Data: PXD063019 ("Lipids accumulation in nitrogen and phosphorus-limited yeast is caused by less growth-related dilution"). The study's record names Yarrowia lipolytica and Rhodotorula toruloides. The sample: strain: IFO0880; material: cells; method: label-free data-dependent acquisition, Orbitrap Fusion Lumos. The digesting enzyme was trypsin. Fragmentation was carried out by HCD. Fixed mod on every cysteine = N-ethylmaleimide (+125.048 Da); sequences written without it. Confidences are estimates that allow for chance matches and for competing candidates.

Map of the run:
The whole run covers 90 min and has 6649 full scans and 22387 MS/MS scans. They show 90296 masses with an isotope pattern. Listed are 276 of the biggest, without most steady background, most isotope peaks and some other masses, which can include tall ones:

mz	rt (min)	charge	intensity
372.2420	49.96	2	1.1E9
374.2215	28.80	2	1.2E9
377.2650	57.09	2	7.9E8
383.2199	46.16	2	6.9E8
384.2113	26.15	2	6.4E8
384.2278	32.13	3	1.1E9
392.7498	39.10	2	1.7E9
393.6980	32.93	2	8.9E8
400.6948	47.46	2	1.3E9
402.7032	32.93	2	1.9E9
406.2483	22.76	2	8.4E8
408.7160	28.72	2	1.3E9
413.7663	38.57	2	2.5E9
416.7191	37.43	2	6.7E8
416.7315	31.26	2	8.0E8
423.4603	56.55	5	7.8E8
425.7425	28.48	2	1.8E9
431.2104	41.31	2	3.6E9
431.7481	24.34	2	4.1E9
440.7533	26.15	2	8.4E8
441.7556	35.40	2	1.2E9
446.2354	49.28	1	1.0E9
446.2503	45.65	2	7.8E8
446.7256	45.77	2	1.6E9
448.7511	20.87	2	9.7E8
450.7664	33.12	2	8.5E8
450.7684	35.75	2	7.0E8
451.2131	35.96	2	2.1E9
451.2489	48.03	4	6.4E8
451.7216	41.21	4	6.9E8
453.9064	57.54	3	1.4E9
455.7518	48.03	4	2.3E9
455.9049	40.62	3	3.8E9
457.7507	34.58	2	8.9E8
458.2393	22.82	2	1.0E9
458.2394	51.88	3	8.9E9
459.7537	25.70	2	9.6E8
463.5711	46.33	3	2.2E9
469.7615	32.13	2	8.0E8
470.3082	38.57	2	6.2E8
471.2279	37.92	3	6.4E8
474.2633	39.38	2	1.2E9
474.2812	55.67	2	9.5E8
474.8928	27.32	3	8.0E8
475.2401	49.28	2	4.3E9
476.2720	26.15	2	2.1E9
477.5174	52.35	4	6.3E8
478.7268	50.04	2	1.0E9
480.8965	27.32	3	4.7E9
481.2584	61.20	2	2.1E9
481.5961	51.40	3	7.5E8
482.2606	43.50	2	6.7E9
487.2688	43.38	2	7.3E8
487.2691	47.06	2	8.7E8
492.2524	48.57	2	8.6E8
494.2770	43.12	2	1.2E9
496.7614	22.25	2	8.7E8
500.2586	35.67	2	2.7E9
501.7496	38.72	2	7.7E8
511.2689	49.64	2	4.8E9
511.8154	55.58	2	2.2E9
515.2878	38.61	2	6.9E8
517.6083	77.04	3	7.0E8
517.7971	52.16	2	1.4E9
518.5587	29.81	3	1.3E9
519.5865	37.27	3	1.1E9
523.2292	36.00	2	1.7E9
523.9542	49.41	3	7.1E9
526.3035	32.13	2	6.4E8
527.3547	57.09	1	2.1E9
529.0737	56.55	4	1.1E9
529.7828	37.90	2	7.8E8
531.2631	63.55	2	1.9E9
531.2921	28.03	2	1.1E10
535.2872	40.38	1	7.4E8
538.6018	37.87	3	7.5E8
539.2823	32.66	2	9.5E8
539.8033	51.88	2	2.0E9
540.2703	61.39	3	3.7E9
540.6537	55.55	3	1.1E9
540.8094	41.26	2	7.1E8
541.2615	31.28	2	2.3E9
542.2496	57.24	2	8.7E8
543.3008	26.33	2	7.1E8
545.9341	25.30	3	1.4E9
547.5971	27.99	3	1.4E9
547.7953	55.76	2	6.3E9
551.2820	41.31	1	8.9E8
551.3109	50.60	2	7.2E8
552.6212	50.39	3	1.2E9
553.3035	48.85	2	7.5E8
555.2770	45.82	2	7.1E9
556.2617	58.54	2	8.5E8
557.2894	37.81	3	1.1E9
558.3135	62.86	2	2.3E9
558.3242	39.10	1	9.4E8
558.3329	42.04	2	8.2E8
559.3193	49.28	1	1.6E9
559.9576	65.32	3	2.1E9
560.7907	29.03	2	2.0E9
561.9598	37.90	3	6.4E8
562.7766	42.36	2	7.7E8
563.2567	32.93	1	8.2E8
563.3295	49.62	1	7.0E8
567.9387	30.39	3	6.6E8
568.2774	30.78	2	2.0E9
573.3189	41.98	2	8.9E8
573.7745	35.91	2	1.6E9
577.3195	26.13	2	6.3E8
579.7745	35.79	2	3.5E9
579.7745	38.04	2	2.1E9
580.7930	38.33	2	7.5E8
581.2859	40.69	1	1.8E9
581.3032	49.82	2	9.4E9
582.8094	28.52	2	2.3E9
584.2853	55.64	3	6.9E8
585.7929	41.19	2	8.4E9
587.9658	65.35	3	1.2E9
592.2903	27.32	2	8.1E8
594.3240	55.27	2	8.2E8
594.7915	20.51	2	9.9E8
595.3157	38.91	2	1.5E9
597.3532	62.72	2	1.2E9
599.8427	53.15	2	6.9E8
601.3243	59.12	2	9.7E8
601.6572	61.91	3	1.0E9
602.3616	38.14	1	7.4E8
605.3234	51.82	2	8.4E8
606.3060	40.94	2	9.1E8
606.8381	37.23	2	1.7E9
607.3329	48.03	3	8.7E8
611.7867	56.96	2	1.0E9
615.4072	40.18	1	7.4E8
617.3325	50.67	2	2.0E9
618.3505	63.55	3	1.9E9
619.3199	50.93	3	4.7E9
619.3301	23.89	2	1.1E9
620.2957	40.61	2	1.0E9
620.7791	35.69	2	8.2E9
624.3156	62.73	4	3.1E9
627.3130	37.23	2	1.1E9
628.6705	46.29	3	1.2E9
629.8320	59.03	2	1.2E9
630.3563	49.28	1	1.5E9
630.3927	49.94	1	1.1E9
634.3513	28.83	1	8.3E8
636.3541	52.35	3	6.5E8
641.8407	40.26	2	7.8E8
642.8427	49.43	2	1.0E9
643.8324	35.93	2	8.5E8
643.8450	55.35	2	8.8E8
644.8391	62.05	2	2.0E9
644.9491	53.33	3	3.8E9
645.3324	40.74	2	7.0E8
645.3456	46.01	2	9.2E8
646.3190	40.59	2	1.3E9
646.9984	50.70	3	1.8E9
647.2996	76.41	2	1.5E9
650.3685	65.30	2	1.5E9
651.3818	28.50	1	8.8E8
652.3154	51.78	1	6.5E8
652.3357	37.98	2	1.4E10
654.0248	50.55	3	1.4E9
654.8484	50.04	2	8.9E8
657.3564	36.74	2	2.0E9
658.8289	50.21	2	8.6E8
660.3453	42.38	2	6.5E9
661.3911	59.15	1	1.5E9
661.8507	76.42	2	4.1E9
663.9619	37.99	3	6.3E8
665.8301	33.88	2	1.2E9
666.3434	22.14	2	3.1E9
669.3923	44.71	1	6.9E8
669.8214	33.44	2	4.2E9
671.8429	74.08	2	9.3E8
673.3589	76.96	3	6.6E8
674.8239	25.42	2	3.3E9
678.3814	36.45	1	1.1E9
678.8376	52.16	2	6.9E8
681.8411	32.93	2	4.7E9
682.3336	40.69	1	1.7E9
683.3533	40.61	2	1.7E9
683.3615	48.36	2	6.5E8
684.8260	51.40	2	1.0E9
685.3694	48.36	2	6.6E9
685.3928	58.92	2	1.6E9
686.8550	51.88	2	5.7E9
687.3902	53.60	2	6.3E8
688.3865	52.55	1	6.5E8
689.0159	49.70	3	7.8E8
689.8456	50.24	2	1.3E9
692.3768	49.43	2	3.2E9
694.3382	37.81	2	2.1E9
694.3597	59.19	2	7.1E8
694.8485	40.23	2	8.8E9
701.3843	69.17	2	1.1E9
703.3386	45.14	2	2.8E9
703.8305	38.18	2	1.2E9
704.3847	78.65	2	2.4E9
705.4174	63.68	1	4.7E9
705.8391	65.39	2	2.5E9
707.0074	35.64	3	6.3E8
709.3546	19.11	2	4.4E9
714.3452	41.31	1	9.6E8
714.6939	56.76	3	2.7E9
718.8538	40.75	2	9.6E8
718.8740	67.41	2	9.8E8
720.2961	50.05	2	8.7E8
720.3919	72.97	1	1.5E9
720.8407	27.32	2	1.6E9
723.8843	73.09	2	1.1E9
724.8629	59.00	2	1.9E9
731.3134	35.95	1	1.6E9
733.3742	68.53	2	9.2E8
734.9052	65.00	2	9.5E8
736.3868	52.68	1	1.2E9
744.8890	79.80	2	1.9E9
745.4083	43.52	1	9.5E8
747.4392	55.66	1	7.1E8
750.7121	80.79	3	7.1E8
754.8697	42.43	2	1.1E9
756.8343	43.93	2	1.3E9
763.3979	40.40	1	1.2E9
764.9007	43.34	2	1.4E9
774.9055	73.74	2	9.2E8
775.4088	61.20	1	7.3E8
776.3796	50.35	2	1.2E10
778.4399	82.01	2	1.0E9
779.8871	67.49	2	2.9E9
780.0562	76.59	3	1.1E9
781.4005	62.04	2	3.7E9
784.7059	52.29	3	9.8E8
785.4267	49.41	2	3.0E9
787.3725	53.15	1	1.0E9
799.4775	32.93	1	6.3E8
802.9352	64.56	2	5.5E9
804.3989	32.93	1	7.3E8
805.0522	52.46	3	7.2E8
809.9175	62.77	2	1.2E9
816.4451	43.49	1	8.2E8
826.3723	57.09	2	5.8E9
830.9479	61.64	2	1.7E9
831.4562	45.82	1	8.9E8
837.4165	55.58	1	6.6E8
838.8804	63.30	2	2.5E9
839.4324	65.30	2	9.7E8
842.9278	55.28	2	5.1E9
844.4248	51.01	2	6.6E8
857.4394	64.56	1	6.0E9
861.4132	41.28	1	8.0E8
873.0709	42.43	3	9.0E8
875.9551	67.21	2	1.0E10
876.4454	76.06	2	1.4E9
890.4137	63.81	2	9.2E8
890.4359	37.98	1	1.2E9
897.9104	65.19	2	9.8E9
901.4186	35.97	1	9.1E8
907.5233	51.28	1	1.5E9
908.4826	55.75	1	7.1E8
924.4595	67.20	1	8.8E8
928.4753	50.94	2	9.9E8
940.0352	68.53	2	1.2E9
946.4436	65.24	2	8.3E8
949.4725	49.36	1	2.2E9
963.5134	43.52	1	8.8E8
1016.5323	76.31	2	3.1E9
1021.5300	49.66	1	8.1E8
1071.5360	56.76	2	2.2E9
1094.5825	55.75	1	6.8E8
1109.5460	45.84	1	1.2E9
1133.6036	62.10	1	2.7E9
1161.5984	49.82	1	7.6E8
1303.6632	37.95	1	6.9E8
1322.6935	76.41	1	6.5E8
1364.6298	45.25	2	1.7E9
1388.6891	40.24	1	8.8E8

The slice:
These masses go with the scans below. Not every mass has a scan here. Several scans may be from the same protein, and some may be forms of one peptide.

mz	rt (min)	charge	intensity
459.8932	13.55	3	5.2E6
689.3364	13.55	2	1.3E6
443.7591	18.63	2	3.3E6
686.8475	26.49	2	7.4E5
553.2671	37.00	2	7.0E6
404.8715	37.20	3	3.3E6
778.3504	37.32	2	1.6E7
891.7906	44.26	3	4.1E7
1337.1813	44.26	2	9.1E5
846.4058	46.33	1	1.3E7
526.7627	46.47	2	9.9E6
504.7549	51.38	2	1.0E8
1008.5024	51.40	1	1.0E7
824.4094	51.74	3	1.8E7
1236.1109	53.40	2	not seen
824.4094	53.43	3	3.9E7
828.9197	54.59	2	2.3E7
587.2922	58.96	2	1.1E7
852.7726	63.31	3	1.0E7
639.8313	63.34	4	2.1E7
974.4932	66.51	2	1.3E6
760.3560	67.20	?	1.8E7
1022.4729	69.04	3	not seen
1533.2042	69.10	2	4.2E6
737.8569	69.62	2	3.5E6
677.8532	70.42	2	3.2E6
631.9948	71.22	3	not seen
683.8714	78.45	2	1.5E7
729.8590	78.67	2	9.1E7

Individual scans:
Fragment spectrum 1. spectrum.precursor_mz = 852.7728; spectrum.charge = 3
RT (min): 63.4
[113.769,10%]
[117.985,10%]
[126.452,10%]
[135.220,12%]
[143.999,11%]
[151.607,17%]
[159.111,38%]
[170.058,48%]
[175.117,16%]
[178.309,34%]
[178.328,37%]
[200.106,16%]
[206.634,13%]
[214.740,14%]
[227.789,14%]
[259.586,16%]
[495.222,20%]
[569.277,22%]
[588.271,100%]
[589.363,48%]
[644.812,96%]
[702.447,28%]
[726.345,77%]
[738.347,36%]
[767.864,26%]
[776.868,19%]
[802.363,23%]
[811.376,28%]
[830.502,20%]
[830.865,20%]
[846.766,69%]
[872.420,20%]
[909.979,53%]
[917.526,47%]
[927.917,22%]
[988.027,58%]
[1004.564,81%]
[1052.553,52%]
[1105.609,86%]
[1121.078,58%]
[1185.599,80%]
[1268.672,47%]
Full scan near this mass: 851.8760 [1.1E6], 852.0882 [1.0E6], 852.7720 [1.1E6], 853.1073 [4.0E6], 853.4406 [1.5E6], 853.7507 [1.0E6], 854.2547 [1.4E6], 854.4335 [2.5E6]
Rank 1: SVEHERPPQDLYTSSQLSTLLR (near certain)
Labelled peaks: 175.12 (y1), 589.36 (y5), 702.45 (y6), 830.50 (y7), 917.53 (y8), 1004.56 (y9), 1105.61 (y10), 1268.67 (y11), 909.98 (y16^2), 988.03 (y17^2), 1052.55 (y18^2), 1121.08 (y19^2), 1185.60 (y20^2), 738.35 (b6), 588.27 (b10^2), 644.81 (b11^2), 726.35 (b12^2), 776.87 (b13^2), 767.86 (b13-H2O^2), 811.38 (b14-H2O^2), 159.11 (a2), 846.77 (precursor-H2O^3)

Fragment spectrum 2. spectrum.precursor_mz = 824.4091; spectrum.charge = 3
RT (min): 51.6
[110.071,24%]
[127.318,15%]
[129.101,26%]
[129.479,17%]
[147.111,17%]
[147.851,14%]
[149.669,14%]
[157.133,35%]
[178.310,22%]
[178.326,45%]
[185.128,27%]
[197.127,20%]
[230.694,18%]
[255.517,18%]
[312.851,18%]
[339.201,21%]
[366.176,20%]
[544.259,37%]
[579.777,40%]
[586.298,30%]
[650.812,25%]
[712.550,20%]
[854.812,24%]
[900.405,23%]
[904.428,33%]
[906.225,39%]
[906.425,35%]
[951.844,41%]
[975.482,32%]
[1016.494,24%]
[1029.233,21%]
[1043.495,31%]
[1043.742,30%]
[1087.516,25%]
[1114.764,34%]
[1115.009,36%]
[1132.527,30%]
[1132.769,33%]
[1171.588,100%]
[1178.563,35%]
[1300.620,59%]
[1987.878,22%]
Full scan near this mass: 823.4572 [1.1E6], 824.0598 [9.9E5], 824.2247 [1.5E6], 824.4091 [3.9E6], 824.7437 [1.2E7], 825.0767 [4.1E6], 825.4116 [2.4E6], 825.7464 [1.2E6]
Rank 1: DRLANPDAYAAAAPVAAAGGAAEETK (very likely)
Labelled peaks: 147.11 (y1), 904.43 (y10), 1171.59 (y13), 586.30 (y13^2), 1087.52 (b10), 544.26 (b10^2), 579.78 (b11^2), 1300.62 (b13), 650.81 (b13^2), 129.10 (y1-H2O), 339.20 (int. AAPV)

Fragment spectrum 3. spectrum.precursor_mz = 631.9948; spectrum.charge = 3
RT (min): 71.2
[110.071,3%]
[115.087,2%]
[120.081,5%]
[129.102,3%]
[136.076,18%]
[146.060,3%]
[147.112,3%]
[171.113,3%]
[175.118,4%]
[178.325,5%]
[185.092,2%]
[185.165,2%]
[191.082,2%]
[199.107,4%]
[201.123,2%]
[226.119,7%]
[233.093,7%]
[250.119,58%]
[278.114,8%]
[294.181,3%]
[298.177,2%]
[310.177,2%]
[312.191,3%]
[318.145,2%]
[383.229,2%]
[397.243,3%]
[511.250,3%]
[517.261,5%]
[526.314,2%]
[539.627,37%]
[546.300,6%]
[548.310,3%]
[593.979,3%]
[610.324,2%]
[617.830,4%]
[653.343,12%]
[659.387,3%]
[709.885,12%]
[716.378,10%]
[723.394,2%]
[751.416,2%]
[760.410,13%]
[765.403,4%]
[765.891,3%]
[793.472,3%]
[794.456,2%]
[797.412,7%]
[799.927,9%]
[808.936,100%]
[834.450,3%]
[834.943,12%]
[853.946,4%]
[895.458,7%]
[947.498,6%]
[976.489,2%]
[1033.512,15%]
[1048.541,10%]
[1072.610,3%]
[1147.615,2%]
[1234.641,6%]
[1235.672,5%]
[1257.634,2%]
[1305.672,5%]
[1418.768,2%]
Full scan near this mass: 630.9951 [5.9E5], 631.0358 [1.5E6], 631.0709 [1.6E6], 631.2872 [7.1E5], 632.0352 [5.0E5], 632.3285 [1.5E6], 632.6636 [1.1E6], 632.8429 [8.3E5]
Rank 1: NYPTLASVTHSLVNSYK (near certain)
Labelled peaks: 147.11 (y1), 310.18 (y2), 199.11 (y3^2), 511.25 (y4), 610.32 (y5), 723.39 (y6), 1048.54 (y9), 1147.62 (y10), 1234.64 (y11), 617.83 (y11^2), 1305.67 (y12), 653.34 (y12^2), 1418.77 (y13), 709.89 (y13^2), 760.41 (y14^2), 808.94 (y15^2), 539.63 (y15^3), 593.98 (y16^3), 278.11 (b2), 129.10 (y1-H2O), 751.42 (y14-H2O^2), 799.93 (y15-H2O^2), 250.12 (a2), 201.12 (int. VT), 294.18 (int. PTL-H2O), 312.19 (int. PTL), 383.23 (int. PTLA), 110.07 (immonium H), 136.08 (immonium Y)

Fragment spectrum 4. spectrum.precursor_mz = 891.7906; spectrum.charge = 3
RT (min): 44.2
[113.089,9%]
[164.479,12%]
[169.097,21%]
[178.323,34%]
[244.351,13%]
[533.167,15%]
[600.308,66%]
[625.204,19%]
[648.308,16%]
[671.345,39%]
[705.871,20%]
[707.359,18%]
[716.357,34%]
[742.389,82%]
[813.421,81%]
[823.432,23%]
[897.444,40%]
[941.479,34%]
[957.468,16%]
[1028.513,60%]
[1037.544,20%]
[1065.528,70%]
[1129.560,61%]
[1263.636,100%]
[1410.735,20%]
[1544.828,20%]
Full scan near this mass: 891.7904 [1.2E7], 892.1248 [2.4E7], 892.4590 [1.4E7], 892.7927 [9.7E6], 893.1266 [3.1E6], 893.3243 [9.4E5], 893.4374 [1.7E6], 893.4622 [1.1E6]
Rank 1: LRDGPAASEPAPTPALTSQAAAPQAER (very likely)
Labelled peaks: 600.31 (y5), 671.35 (y6), 742.39 (y7), 813.42 (y8), 941.48 (y9), 1028.51 (y10), 1129.56 (y11), 1410.74 (y14), 705.87 (y14^2), 897.44 (b9), 1065.53 (b11), 1263.64 (b13), 823.43 (b17^2), 707.36 (b15-H2O^2), 1037.54 (a11), 169.10 (int. PA)

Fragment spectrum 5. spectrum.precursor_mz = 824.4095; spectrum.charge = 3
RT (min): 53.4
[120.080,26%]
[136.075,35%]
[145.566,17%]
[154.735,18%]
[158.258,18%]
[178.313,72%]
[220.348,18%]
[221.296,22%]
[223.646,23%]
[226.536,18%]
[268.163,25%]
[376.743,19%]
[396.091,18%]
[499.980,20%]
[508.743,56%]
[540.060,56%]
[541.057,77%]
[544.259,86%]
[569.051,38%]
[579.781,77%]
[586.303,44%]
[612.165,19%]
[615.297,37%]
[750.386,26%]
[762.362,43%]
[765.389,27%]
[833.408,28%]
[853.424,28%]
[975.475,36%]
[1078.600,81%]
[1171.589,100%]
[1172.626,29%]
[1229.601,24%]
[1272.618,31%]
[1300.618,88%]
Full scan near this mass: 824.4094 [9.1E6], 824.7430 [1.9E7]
Same precursor as scan 2, but 2 min later. Shared peaks include that scan's b10^2, b11^2, b13, y13 and y13^2.
Rank 1: DRLANPDAYAAAAPVAAAGGAAEETK (very likely)
Labelled peaks: 762.36 (y8), 833.41 (y9), 975.48 (y11), 1171.59 (y13), 586.30 (y13^2), 853.42 (b8), 508.74 (b9^2), 544.26 (b10^2), 579.78 (b11^2), 1229.60 (b12), 615.30 (b12^2), 1300.62 (b13), 268.16 (int. APV), 136.08 (immonium Y)

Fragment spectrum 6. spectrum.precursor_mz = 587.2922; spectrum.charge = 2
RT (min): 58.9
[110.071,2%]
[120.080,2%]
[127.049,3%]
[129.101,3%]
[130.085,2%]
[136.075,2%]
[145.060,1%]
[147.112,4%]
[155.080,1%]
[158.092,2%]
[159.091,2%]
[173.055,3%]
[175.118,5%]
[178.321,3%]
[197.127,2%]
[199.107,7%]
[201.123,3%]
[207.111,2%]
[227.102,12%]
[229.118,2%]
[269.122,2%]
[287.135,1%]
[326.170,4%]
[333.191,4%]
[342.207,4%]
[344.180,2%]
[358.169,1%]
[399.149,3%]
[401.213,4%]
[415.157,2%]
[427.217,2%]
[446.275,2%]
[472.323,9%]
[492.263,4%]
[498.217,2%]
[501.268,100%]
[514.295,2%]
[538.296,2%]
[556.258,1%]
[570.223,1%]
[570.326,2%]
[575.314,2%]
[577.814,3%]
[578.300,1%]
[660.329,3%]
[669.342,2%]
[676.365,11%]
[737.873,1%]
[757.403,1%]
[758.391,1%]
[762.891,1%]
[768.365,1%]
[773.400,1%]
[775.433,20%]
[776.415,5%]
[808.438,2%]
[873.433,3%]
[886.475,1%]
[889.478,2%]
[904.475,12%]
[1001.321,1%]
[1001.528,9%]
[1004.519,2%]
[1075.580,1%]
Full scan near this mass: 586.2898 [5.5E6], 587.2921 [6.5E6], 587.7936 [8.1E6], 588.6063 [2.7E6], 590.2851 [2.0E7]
Rank 1: GDPEVTELWK (near certain)
Labelled peaks: 147.11 (y1), 333.19 (y2), 446.28 (y3), 575.31 (y4), 676.37 (y5), 775.43 (y6), 904.48 (y7), 1001.53 (y8), 501.27 (y8^2), 173.06 (b2), 399.15 (b4), 498.22 (b5), 129.10 (y1-H2O), 130.09 (y1-NH3), 492.26 (y8-H2O^2), 145.06 (a2), 199.11 (int. PE-CO), 201.12 (int. VT), 227.10 (int. PE), 229.12 (int. EV), 326.17 (int. PEV), 344.18 (int. TEL), 427.22 (int. PEVT), 556.26 (int. PEVTE), 669.34 (int. PEVTEL), 159.09 (immonium W)

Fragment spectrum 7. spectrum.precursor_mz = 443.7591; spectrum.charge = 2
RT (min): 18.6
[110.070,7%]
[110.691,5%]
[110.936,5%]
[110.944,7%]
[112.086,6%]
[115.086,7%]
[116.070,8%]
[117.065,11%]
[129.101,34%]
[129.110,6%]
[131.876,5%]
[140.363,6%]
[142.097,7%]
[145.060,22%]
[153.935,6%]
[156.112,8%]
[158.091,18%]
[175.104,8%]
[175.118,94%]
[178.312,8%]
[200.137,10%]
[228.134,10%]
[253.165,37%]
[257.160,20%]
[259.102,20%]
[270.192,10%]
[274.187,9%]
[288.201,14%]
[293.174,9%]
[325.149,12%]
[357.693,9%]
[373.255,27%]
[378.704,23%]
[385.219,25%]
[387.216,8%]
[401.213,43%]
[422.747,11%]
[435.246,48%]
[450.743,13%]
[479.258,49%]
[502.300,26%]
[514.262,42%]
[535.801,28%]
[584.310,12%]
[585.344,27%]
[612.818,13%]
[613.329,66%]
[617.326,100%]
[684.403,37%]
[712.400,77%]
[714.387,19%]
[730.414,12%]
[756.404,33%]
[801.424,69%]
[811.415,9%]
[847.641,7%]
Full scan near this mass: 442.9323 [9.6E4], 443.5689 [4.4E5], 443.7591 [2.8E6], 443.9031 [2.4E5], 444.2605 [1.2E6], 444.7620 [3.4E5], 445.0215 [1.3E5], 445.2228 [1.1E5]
Rank 1: LRDEVVR (very likely)
Labelled peaks: 175.12 (y1), 274.19 (y2), 373.26 (y3), 502.30 (y4), 617.33 (y5), 387.22 (y6^2), 270.19 (b2), 385.22 (b3), 514.26 (b4), 613.33 (b5), 712.40 (b6), 158.09 (y1-NH3), 257.16 (y2-NH3), 756.40 (y6-NH3), 378.70 (y6-NH3^2), 253.17 (b2-NH3), 684.40 (a6), 435.25 (precursor-NH3^2), 112.09 (immonium R-NH3)

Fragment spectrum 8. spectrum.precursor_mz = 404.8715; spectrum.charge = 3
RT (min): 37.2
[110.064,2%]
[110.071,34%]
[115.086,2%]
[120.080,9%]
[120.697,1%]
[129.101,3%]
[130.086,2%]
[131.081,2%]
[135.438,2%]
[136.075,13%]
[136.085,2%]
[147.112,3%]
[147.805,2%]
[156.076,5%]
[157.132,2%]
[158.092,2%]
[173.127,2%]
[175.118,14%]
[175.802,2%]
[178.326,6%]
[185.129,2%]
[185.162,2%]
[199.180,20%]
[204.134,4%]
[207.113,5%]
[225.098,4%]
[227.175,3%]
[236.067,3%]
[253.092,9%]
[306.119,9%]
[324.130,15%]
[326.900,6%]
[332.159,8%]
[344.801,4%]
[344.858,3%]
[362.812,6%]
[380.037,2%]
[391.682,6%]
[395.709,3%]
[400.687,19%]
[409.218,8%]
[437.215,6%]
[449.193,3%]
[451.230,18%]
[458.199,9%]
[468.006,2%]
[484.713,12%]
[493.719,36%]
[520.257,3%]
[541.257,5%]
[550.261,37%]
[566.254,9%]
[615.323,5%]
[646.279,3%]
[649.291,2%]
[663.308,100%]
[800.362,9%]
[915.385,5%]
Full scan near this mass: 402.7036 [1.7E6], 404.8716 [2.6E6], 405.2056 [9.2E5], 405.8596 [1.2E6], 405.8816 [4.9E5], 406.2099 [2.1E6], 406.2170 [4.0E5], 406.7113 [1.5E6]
Rank 1: ILADHPDFER (near certain)
Labelled peaks: 175.12 (y1), 451.23 (y3), 566.25 (y4), 663.31 (y5), 332.16 (y5^2), 800.36 (y6), 400.69 (y6^2), 915.39 (y7), 458.20 (y7^2), 493.72 (y8^2), 550.26 (y9^2), 227.18 (b2), 158.09 (y1-NH3), 646.28 (y5-NH3), 391.68 (y6-H2O^2), 449.19 (y7-H2O^2), 484.71 (y8-H2O^2), 541.26 (y9-H2O^2), 199.18 (a2), 157.13 (int. LA-CO), 185.13 (int. LA), 225.10 (int. DH-CO), 253.09 (int. DH), 324.13 (int. ADH), 437.22 (int. LADH), 110.07 (immonium H), 120.08 (immonium F)

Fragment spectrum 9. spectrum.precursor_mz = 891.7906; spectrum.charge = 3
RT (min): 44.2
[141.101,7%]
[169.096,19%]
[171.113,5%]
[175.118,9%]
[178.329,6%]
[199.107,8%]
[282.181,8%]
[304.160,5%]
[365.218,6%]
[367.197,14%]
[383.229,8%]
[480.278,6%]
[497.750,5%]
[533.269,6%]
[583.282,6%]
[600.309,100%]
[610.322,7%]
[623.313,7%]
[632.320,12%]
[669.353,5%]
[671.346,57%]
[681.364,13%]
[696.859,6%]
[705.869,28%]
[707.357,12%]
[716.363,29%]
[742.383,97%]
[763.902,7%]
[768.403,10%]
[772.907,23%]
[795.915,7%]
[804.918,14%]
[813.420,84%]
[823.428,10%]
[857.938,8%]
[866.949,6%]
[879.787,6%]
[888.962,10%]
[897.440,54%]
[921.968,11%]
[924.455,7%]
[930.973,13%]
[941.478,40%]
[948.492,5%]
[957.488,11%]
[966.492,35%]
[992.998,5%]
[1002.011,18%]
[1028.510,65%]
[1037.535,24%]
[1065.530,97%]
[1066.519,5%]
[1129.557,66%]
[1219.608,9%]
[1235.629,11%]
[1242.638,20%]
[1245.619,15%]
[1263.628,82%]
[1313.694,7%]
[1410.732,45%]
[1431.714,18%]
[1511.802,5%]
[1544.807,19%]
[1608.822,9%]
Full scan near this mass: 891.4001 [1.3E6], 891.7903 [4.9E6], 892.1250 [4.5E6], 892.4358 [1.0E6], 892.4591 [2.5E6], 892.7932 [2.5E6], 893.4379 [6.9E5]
Same precursor as scan 4 and at about the same time. Shared peaks include that scan's y6, y7, y8, y9, y10, y11, y14 and y14^2.
Rank 1: LRDGPAASEPAPTPALTSQAAAPQAER (near certain)
Labelled peaks: 175.12 (y1), 304.16 (y2), 600.31 (y5), 671.35 (y6), 742.38 (y7), 813.42 (y8), 941.48 (y9), 1028.51 (y10), 1129.56 (y11), 1242.64 (y12), 1410.73 (y14), 705.87 (y14^2), 1608.82 (y16), 804.92 (y16^2), 888.96 (y18^2), 681.36 (b7), 768.40 (b8), 897.44 (b9), 497.75 (b10^2), 1065.53 (b11), 533.27 (b11^2), 1263.63 (b13), 632.32 (b13^2), 1431.71 (b15), 716.36 (b15^2), 1544.81 (b16), 772.91 (b16^2), 823.43 (b17^2), 866.95 (b18^2), 930.97 (b19^2), 966.49 (b20^2), 1002.01 (b21^2), 1037.54 (b22^2), 583.28 (y5-NH3), 924.46 (y9-NH3), 696.86 (y14-H2O^2), 795.92 (y16-H2O^2), 1245.62 (b13-H2O), 623.31 (b13-H2O^2), 707.36 (b15-H2O^2), 763.90 (b16-H2O^2), 857.94 (b18-H2O^2), 921.97 (b19-H2O^2), 957.49 (b20-H2O^2), 993.00 (b21-H2O^2), 1235.63 (a13), 141.10 (int. PA-CO), 169.10 (int. PA), 171.11 (int. PT-CO), 199.11 (int. PT), 282.18 (int. PAL), 367.20 (int. PAPT), 383.23 (int. TPAL), 480.28 (int. PTPAL)

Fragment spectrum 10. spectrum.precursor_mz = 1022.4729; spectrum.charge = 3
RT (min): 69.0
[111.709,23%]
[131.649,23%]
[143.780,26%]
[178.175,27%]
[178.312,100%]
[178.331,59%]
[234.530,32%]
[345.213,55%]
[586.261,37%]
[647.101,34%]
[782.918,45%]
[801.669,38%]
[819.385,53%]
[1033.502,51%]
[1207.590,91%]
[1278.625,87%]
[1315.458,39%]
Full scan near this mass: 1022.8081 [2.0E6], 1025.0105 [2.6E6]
Rank 1: TAEPASTNDSAESLADNLASSTLNDSSAPTK (toss-up)
Labelled peaks: 345.21 (y3), 819.39 (y8), 1033.50 (y10), 1207.59 (y12), 1278.63 (y13)

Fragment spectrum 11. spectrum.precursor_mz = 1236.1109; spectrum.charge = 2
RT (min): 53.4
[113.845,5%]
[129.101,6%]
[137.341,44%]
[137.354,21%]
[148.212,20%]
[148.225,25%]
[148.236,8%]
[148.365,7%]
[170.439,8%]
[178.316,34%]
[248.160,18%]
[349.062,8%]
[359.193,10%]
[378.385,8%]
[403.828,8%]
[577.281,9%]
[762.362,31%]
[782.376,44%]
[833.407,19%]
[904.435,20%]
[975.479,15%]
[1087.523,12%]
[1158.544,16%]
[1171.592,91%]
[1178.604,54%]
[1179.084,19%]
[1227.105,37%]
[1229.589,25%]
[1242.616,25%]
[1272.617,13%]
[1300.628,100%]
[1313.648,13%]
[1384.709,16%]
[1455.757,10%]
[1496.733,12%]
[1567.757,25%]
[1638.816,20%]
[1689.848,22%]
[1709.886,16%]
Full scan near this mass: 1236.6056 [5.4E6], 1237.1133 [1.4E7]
The same neutral mass as scan 5, at another charge and at about the same time. Recurring here: that scan's b12, b13, y8, y9, y11 and y13.
Rank 1: DRLANPDAYAAAAPVAAAGGAAEETK (near certain)
Labelled peaks: 248.16 (y2), 577.28 (y5), 762.36 (y8), 833.41 (y9), 904.44 (y10), 975.48 (y11), 1171.59 (y13), 1242.62 (y14), 1313.65 (y15), 1384.71 (y16), 1455.76 (y17), 1689.85 (y19), 1178.60 (y25^2), 782.38 (b7), 1087.52 (b10), 1158.54 (b11), 1229.59 (b12), 1300.63 (b13), 1496.73 (b15), 1567.76 (b16), 1638.82 (b17), 1709.89 (b18), 129.10 (y1-H2O), 359.19 (y3-H2O), 1227.11 (precursor-H2O^2)

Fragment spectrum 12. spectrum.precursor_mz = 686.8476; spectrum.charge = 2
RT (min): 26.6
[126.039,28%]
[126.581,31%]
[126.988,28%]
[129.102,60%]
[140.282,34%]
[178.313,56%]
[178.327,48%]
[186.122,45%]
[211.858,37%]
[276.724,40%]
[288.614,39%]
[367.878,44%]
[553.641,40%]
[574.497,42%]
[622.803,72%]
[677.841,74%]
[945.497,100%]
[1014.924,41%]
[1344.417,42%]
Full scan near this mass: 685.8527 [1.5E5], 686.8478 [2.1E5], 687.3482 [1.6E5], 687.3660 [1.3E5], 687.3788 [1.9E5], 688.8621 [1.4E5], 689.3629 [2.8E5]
Rank 1: unknown

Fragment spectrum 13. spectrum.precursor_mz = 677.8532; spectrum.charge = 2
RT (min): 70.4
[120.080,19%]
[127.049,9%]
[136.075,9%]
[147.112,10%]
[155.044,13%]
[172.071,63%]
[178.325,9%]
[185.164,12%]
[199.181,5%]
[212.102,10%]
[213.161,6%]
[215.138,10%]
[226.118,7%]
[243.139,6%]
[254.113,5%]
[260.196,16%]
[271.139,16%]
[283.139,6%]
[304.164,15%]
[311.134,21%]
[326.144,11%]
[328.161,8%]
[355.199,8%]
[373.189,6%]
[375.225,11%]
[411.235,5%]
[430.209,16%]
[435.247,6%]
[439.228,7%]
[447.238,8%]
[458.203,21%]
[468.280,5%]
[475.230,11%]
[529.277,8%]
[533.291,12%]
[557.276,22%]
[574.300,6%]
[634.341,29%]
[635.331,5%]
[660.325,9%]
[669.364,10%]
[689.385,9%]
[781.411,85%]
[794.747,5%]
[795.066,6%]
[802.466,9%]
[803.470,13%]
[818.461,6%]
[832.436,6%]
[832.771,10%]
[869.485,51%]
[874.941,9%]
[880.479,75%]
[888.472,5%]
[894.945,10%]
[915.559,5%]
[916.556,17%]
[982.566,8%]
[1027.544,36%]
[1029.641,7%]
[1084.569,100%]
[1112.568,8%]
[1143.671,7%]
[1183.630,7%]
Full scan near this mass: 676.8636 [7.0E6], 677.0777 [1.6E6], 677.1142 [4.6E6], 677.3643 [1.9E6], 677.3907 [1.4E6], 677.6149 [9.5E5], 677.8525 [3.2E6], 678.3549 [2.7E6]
Rank 1: GNVGFVFTSADLK (near certain)
Labelled peaks: 147.11 (y1), 260.20 (y2), 375.23 (y3), 533.29 (y5), 634.34 (y6), 781.41 (y7), 880.48 (y8), 1027.54 (y9), 1084.57 (y10), 1183.63 (y11), 172.07 (b2), 271.14 (b3), 328.16 (b4), 475.23 (b5), 574.30 (b6), 155.04 (b2-NH3), 254.11 (b3-NH3), 311.13 (b4-NH3), 458.20 (b5-NH3), 557.28 (b6-NH3), 447.24 (a5), 304.16 (int. VGF), 120.08 (immonium F)

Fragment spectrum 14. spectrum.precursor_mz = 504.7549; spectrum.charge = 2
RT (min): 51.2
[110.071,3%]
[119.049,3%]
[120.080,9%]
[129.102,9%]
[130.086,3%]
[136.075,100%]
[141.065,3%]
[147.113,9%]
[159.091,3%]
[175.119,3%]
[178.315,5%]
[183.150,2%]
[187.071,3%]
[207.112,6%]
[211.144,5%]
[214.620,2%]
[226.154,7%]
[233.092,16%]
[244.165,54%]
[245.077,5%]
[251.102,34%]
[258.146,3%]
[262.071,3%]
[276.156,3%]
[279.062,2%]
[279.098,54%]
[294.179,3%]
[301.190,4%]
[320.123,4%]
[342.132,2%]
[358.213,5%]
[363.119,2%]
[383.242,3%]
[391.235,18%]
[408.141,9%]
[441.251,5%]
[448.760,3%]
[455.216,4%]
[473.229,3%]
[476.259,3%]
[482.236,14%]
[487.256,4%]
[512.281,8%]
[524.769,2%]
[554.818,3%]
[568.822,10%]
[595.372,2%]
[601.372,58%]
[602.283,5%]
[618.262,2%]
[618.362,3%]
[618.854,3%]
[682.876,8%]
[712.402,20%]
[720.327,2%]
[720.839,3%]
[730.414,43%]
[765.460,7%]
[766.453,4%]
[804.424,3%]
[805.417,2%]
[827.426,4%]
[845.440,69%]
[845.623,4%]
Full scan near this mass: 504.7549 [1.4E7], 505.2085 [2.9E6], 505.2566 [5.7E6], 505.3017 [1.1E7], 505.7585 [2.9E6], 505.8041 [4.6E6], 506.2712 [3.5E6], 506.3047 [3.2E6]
Rank 1: YDEPLFPK (near certain)
Labelled peaks: 147.11 (y1), 244.17 (y2), 391.24 (y3), 601.37 (y5), 301.19 (y5^2), 730.41 (y6), 845.44 (y7), 279.10 (b2), 408.14 (b3), 129.10 (y1-H2O), 130.09 (y1-NH3), 226.15 (y2-H2O), 712.40 (y6-H2O), 827.43 (y7-H2O), 251.10 (a2), 183.15 (int. PL-CO), 211.14 (int. PL), 245.08 (int. DE), 342.13 (int. DEP), 358.21 (int. PLF), 455.22 (int. DEPL), 487.26 (int. EPLF), 120.08 (immonium F), 136.08 (immonium Y)

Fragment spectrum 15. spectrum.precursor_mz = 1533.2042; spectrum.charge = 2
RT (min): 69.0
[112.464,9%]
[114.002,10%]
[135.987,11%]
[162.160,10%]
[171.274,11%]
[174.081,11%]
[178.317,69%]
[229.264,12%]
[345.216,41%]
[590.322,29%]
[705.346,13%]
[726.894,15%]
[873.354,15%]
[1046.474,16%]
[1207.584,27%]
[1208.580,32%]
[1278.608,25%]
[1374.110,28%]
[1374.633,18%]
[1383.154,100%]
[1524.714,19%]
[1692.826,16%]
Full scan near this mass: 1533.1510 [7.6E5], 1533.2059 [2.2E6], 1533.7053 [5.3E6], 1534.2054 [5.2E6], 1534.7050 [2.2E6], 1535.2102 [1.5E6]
Rank 1: TAEPASTNDSAESLADNLASSTLNDSSAPTK (toss-up)
Labelled peaks: 345.22 (y3), 590.32 (y6), 705.35 (y7), 1207.58 (y12), 1278.61 (y13), 1374.63 (b14), 1374.11 (y28-NH3^2), 1524.71 (precursor-NH3^2), 1208.58 (y12 13C)

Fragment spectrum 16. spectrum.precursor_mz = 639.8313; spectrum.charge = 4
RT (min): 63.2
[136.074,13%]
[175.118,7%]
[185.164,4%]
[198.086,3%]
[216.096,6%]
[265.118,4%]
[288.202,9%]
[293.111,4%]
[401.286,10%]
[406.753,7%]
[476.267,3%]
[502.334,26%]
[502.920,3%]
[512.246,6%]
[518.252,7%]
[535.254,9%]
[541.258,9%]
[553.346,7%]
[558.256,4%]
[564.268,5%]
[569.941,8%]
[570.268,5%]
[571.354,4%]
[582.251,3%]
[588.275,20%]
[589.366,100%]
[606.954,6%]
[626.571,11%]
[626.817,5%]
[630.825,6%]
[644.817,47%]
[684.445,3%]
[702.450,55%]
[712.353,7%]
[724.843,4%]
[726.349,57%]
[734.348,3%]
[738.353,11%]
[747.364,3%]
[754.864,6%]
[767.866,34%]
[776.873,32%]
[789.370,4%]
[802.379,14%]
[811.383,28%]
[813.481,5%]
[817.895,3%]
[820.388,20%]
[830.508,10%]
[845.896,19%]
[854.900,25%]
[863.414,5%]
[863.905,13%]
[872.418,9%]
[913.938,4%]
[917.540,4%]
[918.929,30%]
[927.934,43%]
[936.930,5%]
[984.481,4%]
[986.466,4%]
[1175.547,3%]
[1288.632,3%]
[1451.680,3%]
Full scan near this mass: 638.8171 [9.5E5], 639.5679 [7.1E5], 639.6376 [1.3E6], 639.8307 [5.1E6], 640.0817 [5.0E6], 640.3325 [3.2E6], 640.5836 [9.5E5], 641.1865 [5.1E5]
Same neutral mass as scan 1, at another charge and at about the same time. Recurring here: scan 1's b11^2, b12^2, b13^2, y1, y5, y6, y7 and y8.
Rank 1: SVEHERPPQDLYTSSQLSTLLR (near certain)
Labelled peaks: 175.12 (y1), 288.20 (y2), 401.29 (y3), 502.33 (y4), 589.37 (y5), 702.45 (y6), 830.51 (y7), 917.54 (y8), 582.25 (b5), 738.35 (b6), 1175.55 (b10), 588.28 (b10^2), 1288.63 (b11), 644.82 (b11^2), 1451.68 (b12), 726.35 (b12^2), 776.87 (b13^2), 518.25 (b13^3), 820.39 (b14^2), 863.91 (b15^2), 927.93 (b16^2), 984.48 (b17^2), 571.35 (y5-H2O), 684.45 (y6-H2O), 813.48 (y7-NH3), 406.75 (y7-H2O^2), 767.87 (b13-H2O^2), 811.38 (b14-H2O^2), 854.90 (b15-H2O^2), 918.93 (b16-H2O^2), 198.09 (int. SQ-H2O), 216.10 (int. SQ), 265.12 (int. YT), 136.07 (immonium Y)

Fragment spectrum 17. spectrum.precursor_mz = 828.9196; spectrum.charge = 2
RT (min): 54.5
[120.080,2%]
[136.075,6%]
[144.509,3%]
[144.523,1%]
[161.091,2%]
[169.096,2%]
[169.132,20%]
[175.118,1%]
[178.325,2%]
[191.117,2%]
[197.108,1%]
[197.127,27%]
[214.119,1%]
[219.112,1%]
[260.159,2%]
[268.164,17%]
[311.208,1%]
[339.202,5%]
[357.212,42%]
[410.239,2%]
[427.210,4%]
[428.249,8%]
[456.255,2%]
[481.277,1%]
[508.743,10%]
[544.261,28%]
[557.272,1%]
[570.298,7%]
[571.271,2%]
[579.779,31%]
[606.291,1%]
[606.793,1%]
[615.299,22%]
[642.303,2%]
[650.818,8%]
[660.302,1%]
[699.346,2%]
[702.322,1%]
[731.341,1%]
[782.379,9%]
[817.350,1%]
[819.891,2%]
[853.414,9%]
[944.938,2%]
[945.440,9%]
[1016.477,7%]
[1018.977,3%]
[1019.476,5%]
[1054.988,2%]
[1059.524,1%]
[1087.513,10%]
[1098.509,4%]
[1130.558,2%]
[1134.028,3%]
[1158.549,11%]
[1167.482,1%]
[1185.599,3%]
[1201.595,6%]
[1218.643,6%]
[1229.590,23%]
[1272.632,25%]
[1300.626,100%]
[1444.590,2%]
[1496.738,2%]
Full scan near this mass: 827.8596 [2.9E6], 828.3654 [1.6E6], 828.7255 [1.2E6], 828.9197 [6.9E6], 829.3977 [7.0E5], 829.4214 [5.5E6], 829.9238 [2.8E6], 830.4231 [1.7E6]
Against scan 2, this peptide measures about 814.38 Da lighter. The peaks in common include that scan's b10, b10^2, b11^2, b13 and b13^2. Shifted by that mass: scan 2's y13 to 357.21 (y4 here).
Rank 1: DRLANPDAYAAAAPVAA (near certain)
Labelled peaks: 161.09 (y2), 260.16 (y3), 357.21 (y4), 428.25 (y5), 456.26 (b4), 570.30 (b5), 782.38 (b7), 853.41 (b8), 427.21 (b8^2), 1016.48 (b9), 508.74 (b9^2), 1087.51 (b10), 544.26 (b10^2), 1158.55 (b11), 579.78 (b11^2), 1229.59 (b12), 615.30 (b12^2), 1300.63 (b13), 650.82 (b13^2), 699.35 (b14^2), 1496.74 (b15), 339.20 (y4-H2O), 571.27 (b11-NH3^2), 606.29 (b12-H2O^2), 642.30 (b13-NH3^2), 1059.52 (a10), 1130.56 (a11), 1201.60 (a12), 1272.63 (a13), 169.10 (int. AP), 169.13 (int. PV-CO), 197.13 (int. PV), 214.12 (int. AAA), 268.16 (int. APV), 136.08 (immonium Y), 606.79 (b12-H2O^2 13C)

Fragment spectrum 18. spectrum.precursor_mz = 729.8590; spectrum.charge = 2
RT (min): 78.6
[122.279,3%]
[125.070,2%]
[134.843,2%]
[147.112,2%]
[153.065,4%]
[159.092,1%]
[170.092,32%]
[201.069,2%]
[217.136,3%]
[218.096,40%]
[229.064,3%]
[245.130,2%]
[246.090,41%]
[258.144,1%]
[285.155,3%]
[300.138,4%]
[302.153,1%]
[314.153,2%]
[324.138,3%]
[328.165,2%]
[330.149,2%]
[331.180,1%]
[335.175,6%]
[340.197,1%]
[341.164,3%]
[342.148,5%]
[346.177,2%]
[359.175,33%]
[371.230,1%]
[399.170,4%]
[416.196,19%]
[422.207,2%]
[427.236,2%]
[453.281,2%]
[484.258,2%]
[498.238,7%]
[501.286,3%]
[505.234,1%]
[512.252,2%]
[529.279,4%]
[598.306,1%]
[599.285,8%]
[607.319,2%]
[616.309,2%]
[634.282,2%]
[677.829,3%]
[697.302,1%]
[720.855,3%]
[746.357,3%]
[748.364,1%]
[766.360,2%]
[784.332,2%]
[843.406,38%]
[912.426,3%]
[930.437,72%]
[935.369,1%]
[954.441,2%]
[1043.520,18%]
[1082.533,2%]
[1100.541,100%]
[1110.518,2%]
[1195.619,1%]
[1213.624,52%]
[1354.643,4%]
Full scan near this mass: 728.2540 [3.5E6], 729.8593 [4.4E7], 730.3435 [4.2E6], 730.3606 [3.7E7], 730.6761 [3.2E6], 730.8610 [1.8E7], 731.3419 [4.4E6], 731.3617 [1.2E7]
Rank 1: NMLGISPFTYGMK (near certain)
Labelled peaks: 147.11 (y1), 335.18 (y3), 498.24 (y4), 599.29 (y5), 746.36 (y6), 843.41 (y7), 422.21 (y7^2), 930.44 (y8), 1043.52 (y9), 1100.54 (y10), 1213.62 (y11), 607.32 (y11^2), 246.09 (b2), 359.18 (b3), 416.20 (b4), 529.28 (b5), 616.31 (b6), 912.43 (y8-H2O), 1082.53 (y10-H2O), 1195.62 (y11-H2O), 229.06 (b2-NH3), 341.16 (b3-H2O), 342.15 (b3-NH3), 399.17 (b4-NH3), 512.25 (b5-NH3), 598.31 (b6-H2O), 218.10 (a2), 331.18 (a3), 501.29 (a5), 720.86 (precursor-H2O^2), 217.14 (int. ML-CO), 245.13 (int. ML), 258.14 (int. GIS), 302.15 (int. MLG), 328.17 (int. PFT-H2O), 346.18 (int. PFT), 371.23 (int. LGIS), 697.30 (int. PFTYGM)

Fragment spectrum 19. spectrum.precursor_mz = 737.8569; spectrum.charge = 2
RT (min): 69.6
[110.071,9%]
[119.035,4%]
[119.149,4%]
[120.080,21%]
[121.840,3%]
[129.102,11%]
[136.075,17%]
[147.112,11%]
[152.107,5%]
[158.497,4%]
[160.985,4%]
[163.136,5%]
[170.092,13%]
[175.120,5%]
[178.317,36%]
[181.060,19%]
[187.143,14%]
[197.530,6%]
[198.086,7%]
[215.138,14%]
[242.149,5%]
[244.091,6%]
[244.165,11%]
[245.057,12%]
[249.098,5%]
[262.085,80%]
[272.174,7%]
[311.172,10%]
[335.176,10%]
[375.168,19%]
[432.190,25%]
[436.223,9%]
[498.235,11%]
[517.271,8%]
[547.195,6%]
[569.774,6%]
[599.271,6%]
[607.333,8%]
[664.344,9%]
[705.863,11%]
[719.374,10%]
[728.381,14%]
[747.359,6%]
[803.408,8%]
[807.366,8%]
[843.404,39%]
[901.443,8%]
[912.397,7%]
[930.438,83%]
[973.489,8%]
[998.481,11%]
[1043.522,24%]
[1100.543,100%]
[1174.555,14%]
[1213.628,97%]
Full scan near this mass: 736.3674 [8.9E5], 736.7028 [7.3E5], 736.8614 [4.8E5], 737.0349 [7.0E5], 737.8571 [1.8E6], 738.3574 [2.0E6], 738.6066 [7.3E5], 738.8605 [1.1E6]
Compared with scan 18, this peptide measures about 16.00 Da heavier. The peaks in common include that scan's y1, y3, y4, y7, y8, y9, y10 and y11. Moved by the same mass: scan 18's b2 to 262.09, b3 to 375.17, b4 to 432.19.
Rank 1: NM(ox)LGISPFTYGMK (near certain)
Labelled peaks: 147.11 (y1), 335.18 (y3), 498.24 (y4), 843.40 (y7), 930.44 (y8), 1043.52 (y9), 1100.54 (y10), 1213.63 (y11), 262.09 (b2), 375.17 (b3), 432.19 (b4), 129.10 (y1-H2O), 198.09 (b2-CH4SO), 245.06 (b2-NH3), 311.17 (b3-CH4SO), 120.08 (immonium F), 136.08 (immonium Y)

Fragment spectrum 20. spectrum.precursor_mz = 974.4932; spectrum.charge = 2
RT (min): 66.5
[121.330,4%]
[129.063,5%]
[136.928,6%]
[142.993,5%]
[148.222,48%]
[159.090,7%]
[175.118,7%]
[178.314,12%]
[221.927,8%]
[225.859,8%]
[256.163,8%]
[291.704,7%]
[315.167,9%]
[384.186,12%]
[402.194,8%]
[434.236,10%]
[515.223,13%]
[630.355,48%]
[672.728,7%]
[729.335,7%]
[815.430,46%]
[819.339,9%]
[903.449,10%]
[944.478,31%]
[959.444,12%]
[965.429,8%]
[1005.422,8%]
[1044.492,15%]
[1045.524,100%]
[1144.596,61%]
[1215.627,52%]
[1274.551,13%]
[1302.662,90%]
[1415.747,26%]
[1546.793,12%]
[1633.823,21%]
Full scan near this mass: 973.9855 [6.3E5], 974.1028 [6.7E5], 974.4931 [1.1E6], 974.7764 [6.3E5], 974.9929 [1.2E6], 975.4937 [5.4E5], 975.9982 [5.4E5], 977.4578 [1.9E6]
Rank 1: NSISMLSAVTEGQPVSTAR (near certain)
Labelled peaks: 175.12 (y1), 434.24 (y4), 630.36 (y6), 815.43 (y8), 944.48 (y9), 1045.52 (y10), 1144.60 (y11), 1215.63 (y12), 1302.66 (y13), 1415.75 (y14), 1546.79 (y15), 1633.82 (y16), 315.17 (b3), 402.19 (b4), 903.45 (b9), 384.19 (b4-H2O), 515.22 (b5-H2O)

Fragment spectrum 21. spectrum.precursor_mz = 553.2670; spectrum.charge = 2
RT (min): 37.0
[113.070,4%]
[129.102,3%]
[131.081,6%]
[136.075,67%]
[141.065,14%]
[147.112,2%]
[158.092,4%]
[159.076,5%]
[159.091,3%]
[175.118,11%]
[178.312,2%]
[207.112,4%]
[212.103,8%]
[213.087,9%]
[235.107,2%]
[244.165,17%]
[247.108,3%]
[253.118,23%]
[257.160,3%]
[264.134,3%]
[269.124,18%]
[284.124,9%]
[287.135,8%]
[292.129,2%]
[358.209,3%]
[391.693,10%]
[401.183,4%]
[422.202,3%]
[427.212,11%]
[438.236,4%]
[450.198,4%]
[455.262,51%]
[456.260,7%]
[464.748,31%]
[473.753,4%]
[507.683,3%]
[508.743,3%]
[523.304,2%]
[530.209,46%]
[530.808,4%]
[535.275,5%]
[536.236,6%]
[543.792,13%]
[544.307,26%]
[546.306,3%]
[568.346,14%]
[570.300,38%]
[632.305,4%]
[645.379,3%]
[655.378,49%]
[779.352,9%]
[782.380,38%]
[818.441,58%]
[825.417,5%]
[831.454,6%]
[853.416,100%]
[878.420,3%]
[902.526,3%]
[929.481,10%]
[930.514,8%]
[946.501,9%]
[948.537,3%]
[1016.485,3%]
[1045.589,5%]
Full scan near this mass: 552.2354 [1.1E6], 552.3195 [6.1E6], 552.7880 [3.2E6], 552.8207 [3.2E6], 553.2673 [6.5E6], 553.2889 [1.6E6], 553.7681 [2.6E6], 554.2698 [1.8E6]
Against scan 17, the neutral mass is about 551.31 Da lighter. Recurring here: scan 17's b4, b5, b7, b8, b8^2, b9 and b9^2.
Rank 1: DRLANPDAYA (very likely)
Labelled peaks: 253.12 (y2), 536.24 (y5), 456.26 (b4), 570.30 (b5), 782.38 (b7), 391.69 (b7^2), 853.42 (b8), 427.21 (b8^2), 1016.49 (b9), 508.74 (b9^2), 235.11 (y2-H2O), 825.42 (a8), 284.12 (int. PDA), 136.08 (immonium Y)

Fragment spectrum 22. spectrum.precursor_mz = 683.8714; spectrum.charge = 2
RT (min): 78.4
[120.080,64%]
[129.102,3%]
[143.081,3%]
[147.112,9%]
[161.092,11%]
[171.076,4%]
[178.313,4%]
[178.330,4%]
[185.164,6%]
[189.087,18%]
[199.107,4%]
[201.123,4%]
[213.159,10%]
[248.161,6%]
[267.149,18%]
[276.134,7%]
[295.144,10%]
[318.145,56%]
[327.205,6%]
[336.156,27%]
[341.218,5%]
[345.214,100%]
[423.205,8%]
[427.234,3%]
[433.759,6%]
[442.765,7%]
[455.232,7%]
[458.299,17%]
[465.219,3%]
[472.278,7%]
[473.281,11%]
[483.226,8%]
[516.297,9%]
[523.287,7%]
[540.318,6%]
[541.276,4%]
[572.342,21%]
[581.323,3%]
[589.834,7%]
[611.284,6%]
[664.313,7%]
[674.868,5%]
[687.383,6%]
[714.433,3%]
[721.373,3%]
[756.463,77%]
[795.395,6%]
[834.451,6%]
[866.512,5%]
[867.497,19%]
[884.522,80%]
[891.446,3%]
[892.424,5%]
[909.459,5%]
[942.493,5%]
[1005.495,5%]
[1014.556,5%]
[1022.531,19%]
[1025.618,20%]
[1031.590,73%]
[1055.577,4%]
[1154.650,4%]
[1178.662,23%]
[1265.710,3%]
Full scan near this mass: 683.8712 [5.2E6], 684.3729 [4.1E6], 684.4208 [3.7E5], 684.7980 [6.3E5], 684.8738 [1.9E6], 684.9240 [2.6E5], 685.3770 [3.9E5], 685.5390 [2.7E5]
Rank 1: TSFFQALNIPTK (near certain)
Labelled peaks: 147.11 (y1), 248.16 (y2), 345.21 (y3), 458.30 (y4), 572.34 (y5), 756.46 (y7), 884.52 (y8), 442.77 (y8^2), 1031.59 (y9), 516.30 (y9^2), 1178.66 (y10), 589.83 (y10^2), 189.09 (b2), 336.16 (b3), 483.23 (b4), 611.28 (b5), 1022.53 (b9), 129.10 (y1-H2O), 327.21 (y3-H2O), 866.51 (y8-H2O), 867.50 (y8-NH3), 433.76 (y8-H2O^2), 1014.56 (y9-NH3), 581.32 (y10-NH3^2), 171.08 (b2-H2O), 318.15 (b3-H2O), 465.22 (b4-H2O), 664.31 (b6-H2O), 891.45 (b8-H2O), 892.42 (b8-NH3), 161.09 (a2), 455.23 (a4), 674.87 (precursor-H2O^2), 199.11 (int. PT), 267.15 (int. FF-CO), 276.13 (int. FQ), 295.14 (int. FF), 341.22 (int. LNI), 423.21 (int. FFQ), 427.23 (int. QALN), 120.08 (immonium F)

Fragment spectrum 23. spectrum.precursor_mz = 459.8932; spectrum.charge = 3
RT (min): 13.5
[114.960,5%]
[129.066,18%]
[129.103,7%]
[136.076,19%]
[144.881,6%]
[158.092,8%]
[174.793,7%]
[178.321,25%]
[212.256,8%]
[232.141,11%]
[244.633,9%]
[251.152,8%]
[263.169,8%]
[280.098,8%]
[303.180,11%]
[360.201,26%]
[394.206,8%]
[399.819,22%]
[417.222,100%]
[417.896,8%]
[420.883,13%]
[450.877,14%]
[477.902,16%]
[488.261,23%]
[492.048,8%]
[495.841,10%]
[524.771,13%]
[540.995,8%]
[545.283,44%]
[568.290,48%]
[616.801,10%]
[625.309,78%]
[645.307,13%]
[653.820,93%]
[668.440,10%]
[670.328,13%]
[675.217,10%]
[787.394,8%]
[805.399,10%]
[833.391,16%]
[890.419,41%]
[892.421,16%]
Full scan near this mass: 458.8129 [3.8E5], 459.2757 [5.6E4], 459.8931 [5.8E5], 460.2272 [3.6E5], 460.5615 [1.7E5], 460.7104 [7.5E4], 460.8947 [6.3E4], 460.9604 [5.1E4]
Rank 1: AGNSRPSYGAGGAGR (near certain)
Labelled peaks: 232.14 (y2), 303.18 (y3), 360.20 (y4), 417.22 (y5), 488.26 (y6), 244.63 (y6^2), 545.28 (y7), 892.42 (y10), 524.77 (y11^2), 568.29 (y12^2), 625.31 (y13^2), 653.82 (y14^2), 129.07 (b2), 670.33 (b7), 833.39 (b8), 890.42 (b9), 158.09 (y1-NH3), 616.80 (y13-NH3^2), 645.31 (y14-NH3^2), 805.40 (a8), 136.08 (immonium Y)

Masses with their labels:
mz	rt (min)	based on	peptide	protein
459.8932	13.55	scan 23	AGNSRPSYGAGGAGR	RNA helicase (A0A0K3C944)
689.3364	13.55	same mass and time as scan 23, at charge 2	AGNSRPSYGAGGAGR	RNA helicase (A0A0K3C944)
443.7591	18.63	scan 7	LRDEVVR	SUI1 domain-containing protein (A0A0K3CPL3)
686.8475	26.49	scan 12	no label	-
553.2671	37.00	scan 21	DRLANPDAYA	Large ribosomal subunit protein uL10 (A0A0K3C9A2)
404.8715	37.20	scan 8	ILADHPDFER	Large ribosomal subunit protein uL10 (A0A0K3C9A2)
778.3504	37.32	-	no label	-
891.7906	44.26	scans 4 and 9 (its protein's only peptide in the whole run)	LRDGPAASEPAPTPALTSQAAAPQAER	BY PROTMAP: gi|342320358|gb|EGU12299.1| Proteophosphoglycan ppg4 [Rhodotorula glutinis ATCC 204091] (A0A0K3CS43) (rests on one peptide)
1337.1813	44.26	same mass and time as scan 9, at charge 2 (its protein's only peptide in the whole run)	LRDGPAASEPAPTPALTSQAAAPQAER	BY PROTMAP: gi|342320358|gb|EGU12299.1| Proteophosphoglycan ppg4 [Rhodotorula glutinis ATCC 204091] (A0A0K3CS43) (rests on one peptide)
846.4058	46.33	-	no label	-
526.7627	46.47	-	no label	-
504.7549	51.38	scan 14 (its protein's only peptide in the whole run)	YDEPLFPK	Uncharacterized protein (A0A0K3CQ61) (rests on one peptide)
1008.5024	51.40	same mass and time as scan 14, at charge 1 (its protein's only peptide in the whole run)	YDEPLFPK	Uncharacterized protein (A0A0K3CQ61) (rests on one peptide)
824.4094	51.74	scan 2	DRLANPDAYAAAAPVAAAGGAAEETK	Large ribosomal subunit protein uL10 (A0A0K3C9A2)
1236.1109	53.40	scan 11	DRLANPDAYAAAAPVAAAGGAAEETK	Large ribosomal subunit protein uL10 (A0A0K3C9A2)
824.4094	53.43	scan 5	DRLANPDAYAAAAPVAAAGGAAEETK	Large ribosomal subunit protein uL10 (A0A0K3C9A2)
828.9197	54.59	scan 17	DRLANPDAYAAAAPVAA	Large ribosomal subunit protein uL10 (A0A0K3C9A2)
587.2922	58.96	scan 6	GDPEVTELWK	SUI1 domain-containing protein (A0A0K3CPL3)
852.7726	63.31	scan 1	SVEHERPPQDLYTSSQLSTLLR	SUI1 domain-containing protein (A0A0K3CPL3)
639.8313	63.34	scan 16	SVEHERPPQDLYTSSQLSTLLR	SUI1 domain-containing protein (A0A0K3CPL3)
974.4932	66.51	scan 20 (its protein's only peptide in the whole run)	NSISMLSAVTEGQPVSTAR	BY PROTMAP: gi|472583313|gb|EMS20956.1| serine/threonine-protein kinase TTK/MPS1 [Rhodosporidium toruloides NP11] gi|647401718|emb|CDR48073.1| RHTO0S16e00672g1_1 [Rhodosporidium toruloides] (A0A0K3CJU9) (rests on one peptide)
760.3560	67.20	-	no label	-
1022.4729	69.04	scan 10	TAEPASTNDSAESLADNLASSTLNDSSAPTK (uncertain)	SUI1 domain-containing protein (A0A0K3CPL3), if the peptide is right
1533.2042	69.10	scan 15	TAEPASTNDSAESLADNLASSTLNDSSAPTK (uncertain)	SUI1 domain-containing protein (A0A0K3CPL3), if the peptide is right
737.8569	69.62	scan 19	NM(ox)LGISPFTYGMK	Large ribosomal subunit protein uL10 (A0A0K3C9A2)
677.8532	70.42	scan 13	GNVGFVFTSADLK	Large ribosomal subunit protein uL10 (A0A0K3C9A2)
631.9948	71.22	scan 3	NYPTLASVTHSLVNSYK	Large ribosomal subunit protein uL10 (A0A0K3C9A2)
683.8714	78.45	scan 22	TSFFQALNIPTK	Large ribosomal subunit protein uL10 (A0A0K3C9A2)
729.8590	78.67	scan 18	NMLGISPFTYGMK	Large ribosomal subunit protein uL10 (A0A0K3C9A2)

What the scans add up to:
- Scans 1, 6, 7 and 16: 3 peptides of SUI1 domain-containing protein (FGENESH: predicted gene_13.81, A0A0K3CPL3). These scans cover residues 22-28, 385-394 and 406-427 of its 623 residues. Scans 10 and 15 may belong here too.
- Scans 2, 3, 5, 8, 11, 13, 17, 18, 19, 21 and 22: 8 peptides of Large ribosomal subunit protein uL10 (FGENESH: predicted gene_2.252, A0A0K3C9A2). These scans cover residues 66-75, 82-94, 133-144, 174-186, 228-244 and 265-290 of its 347 residues.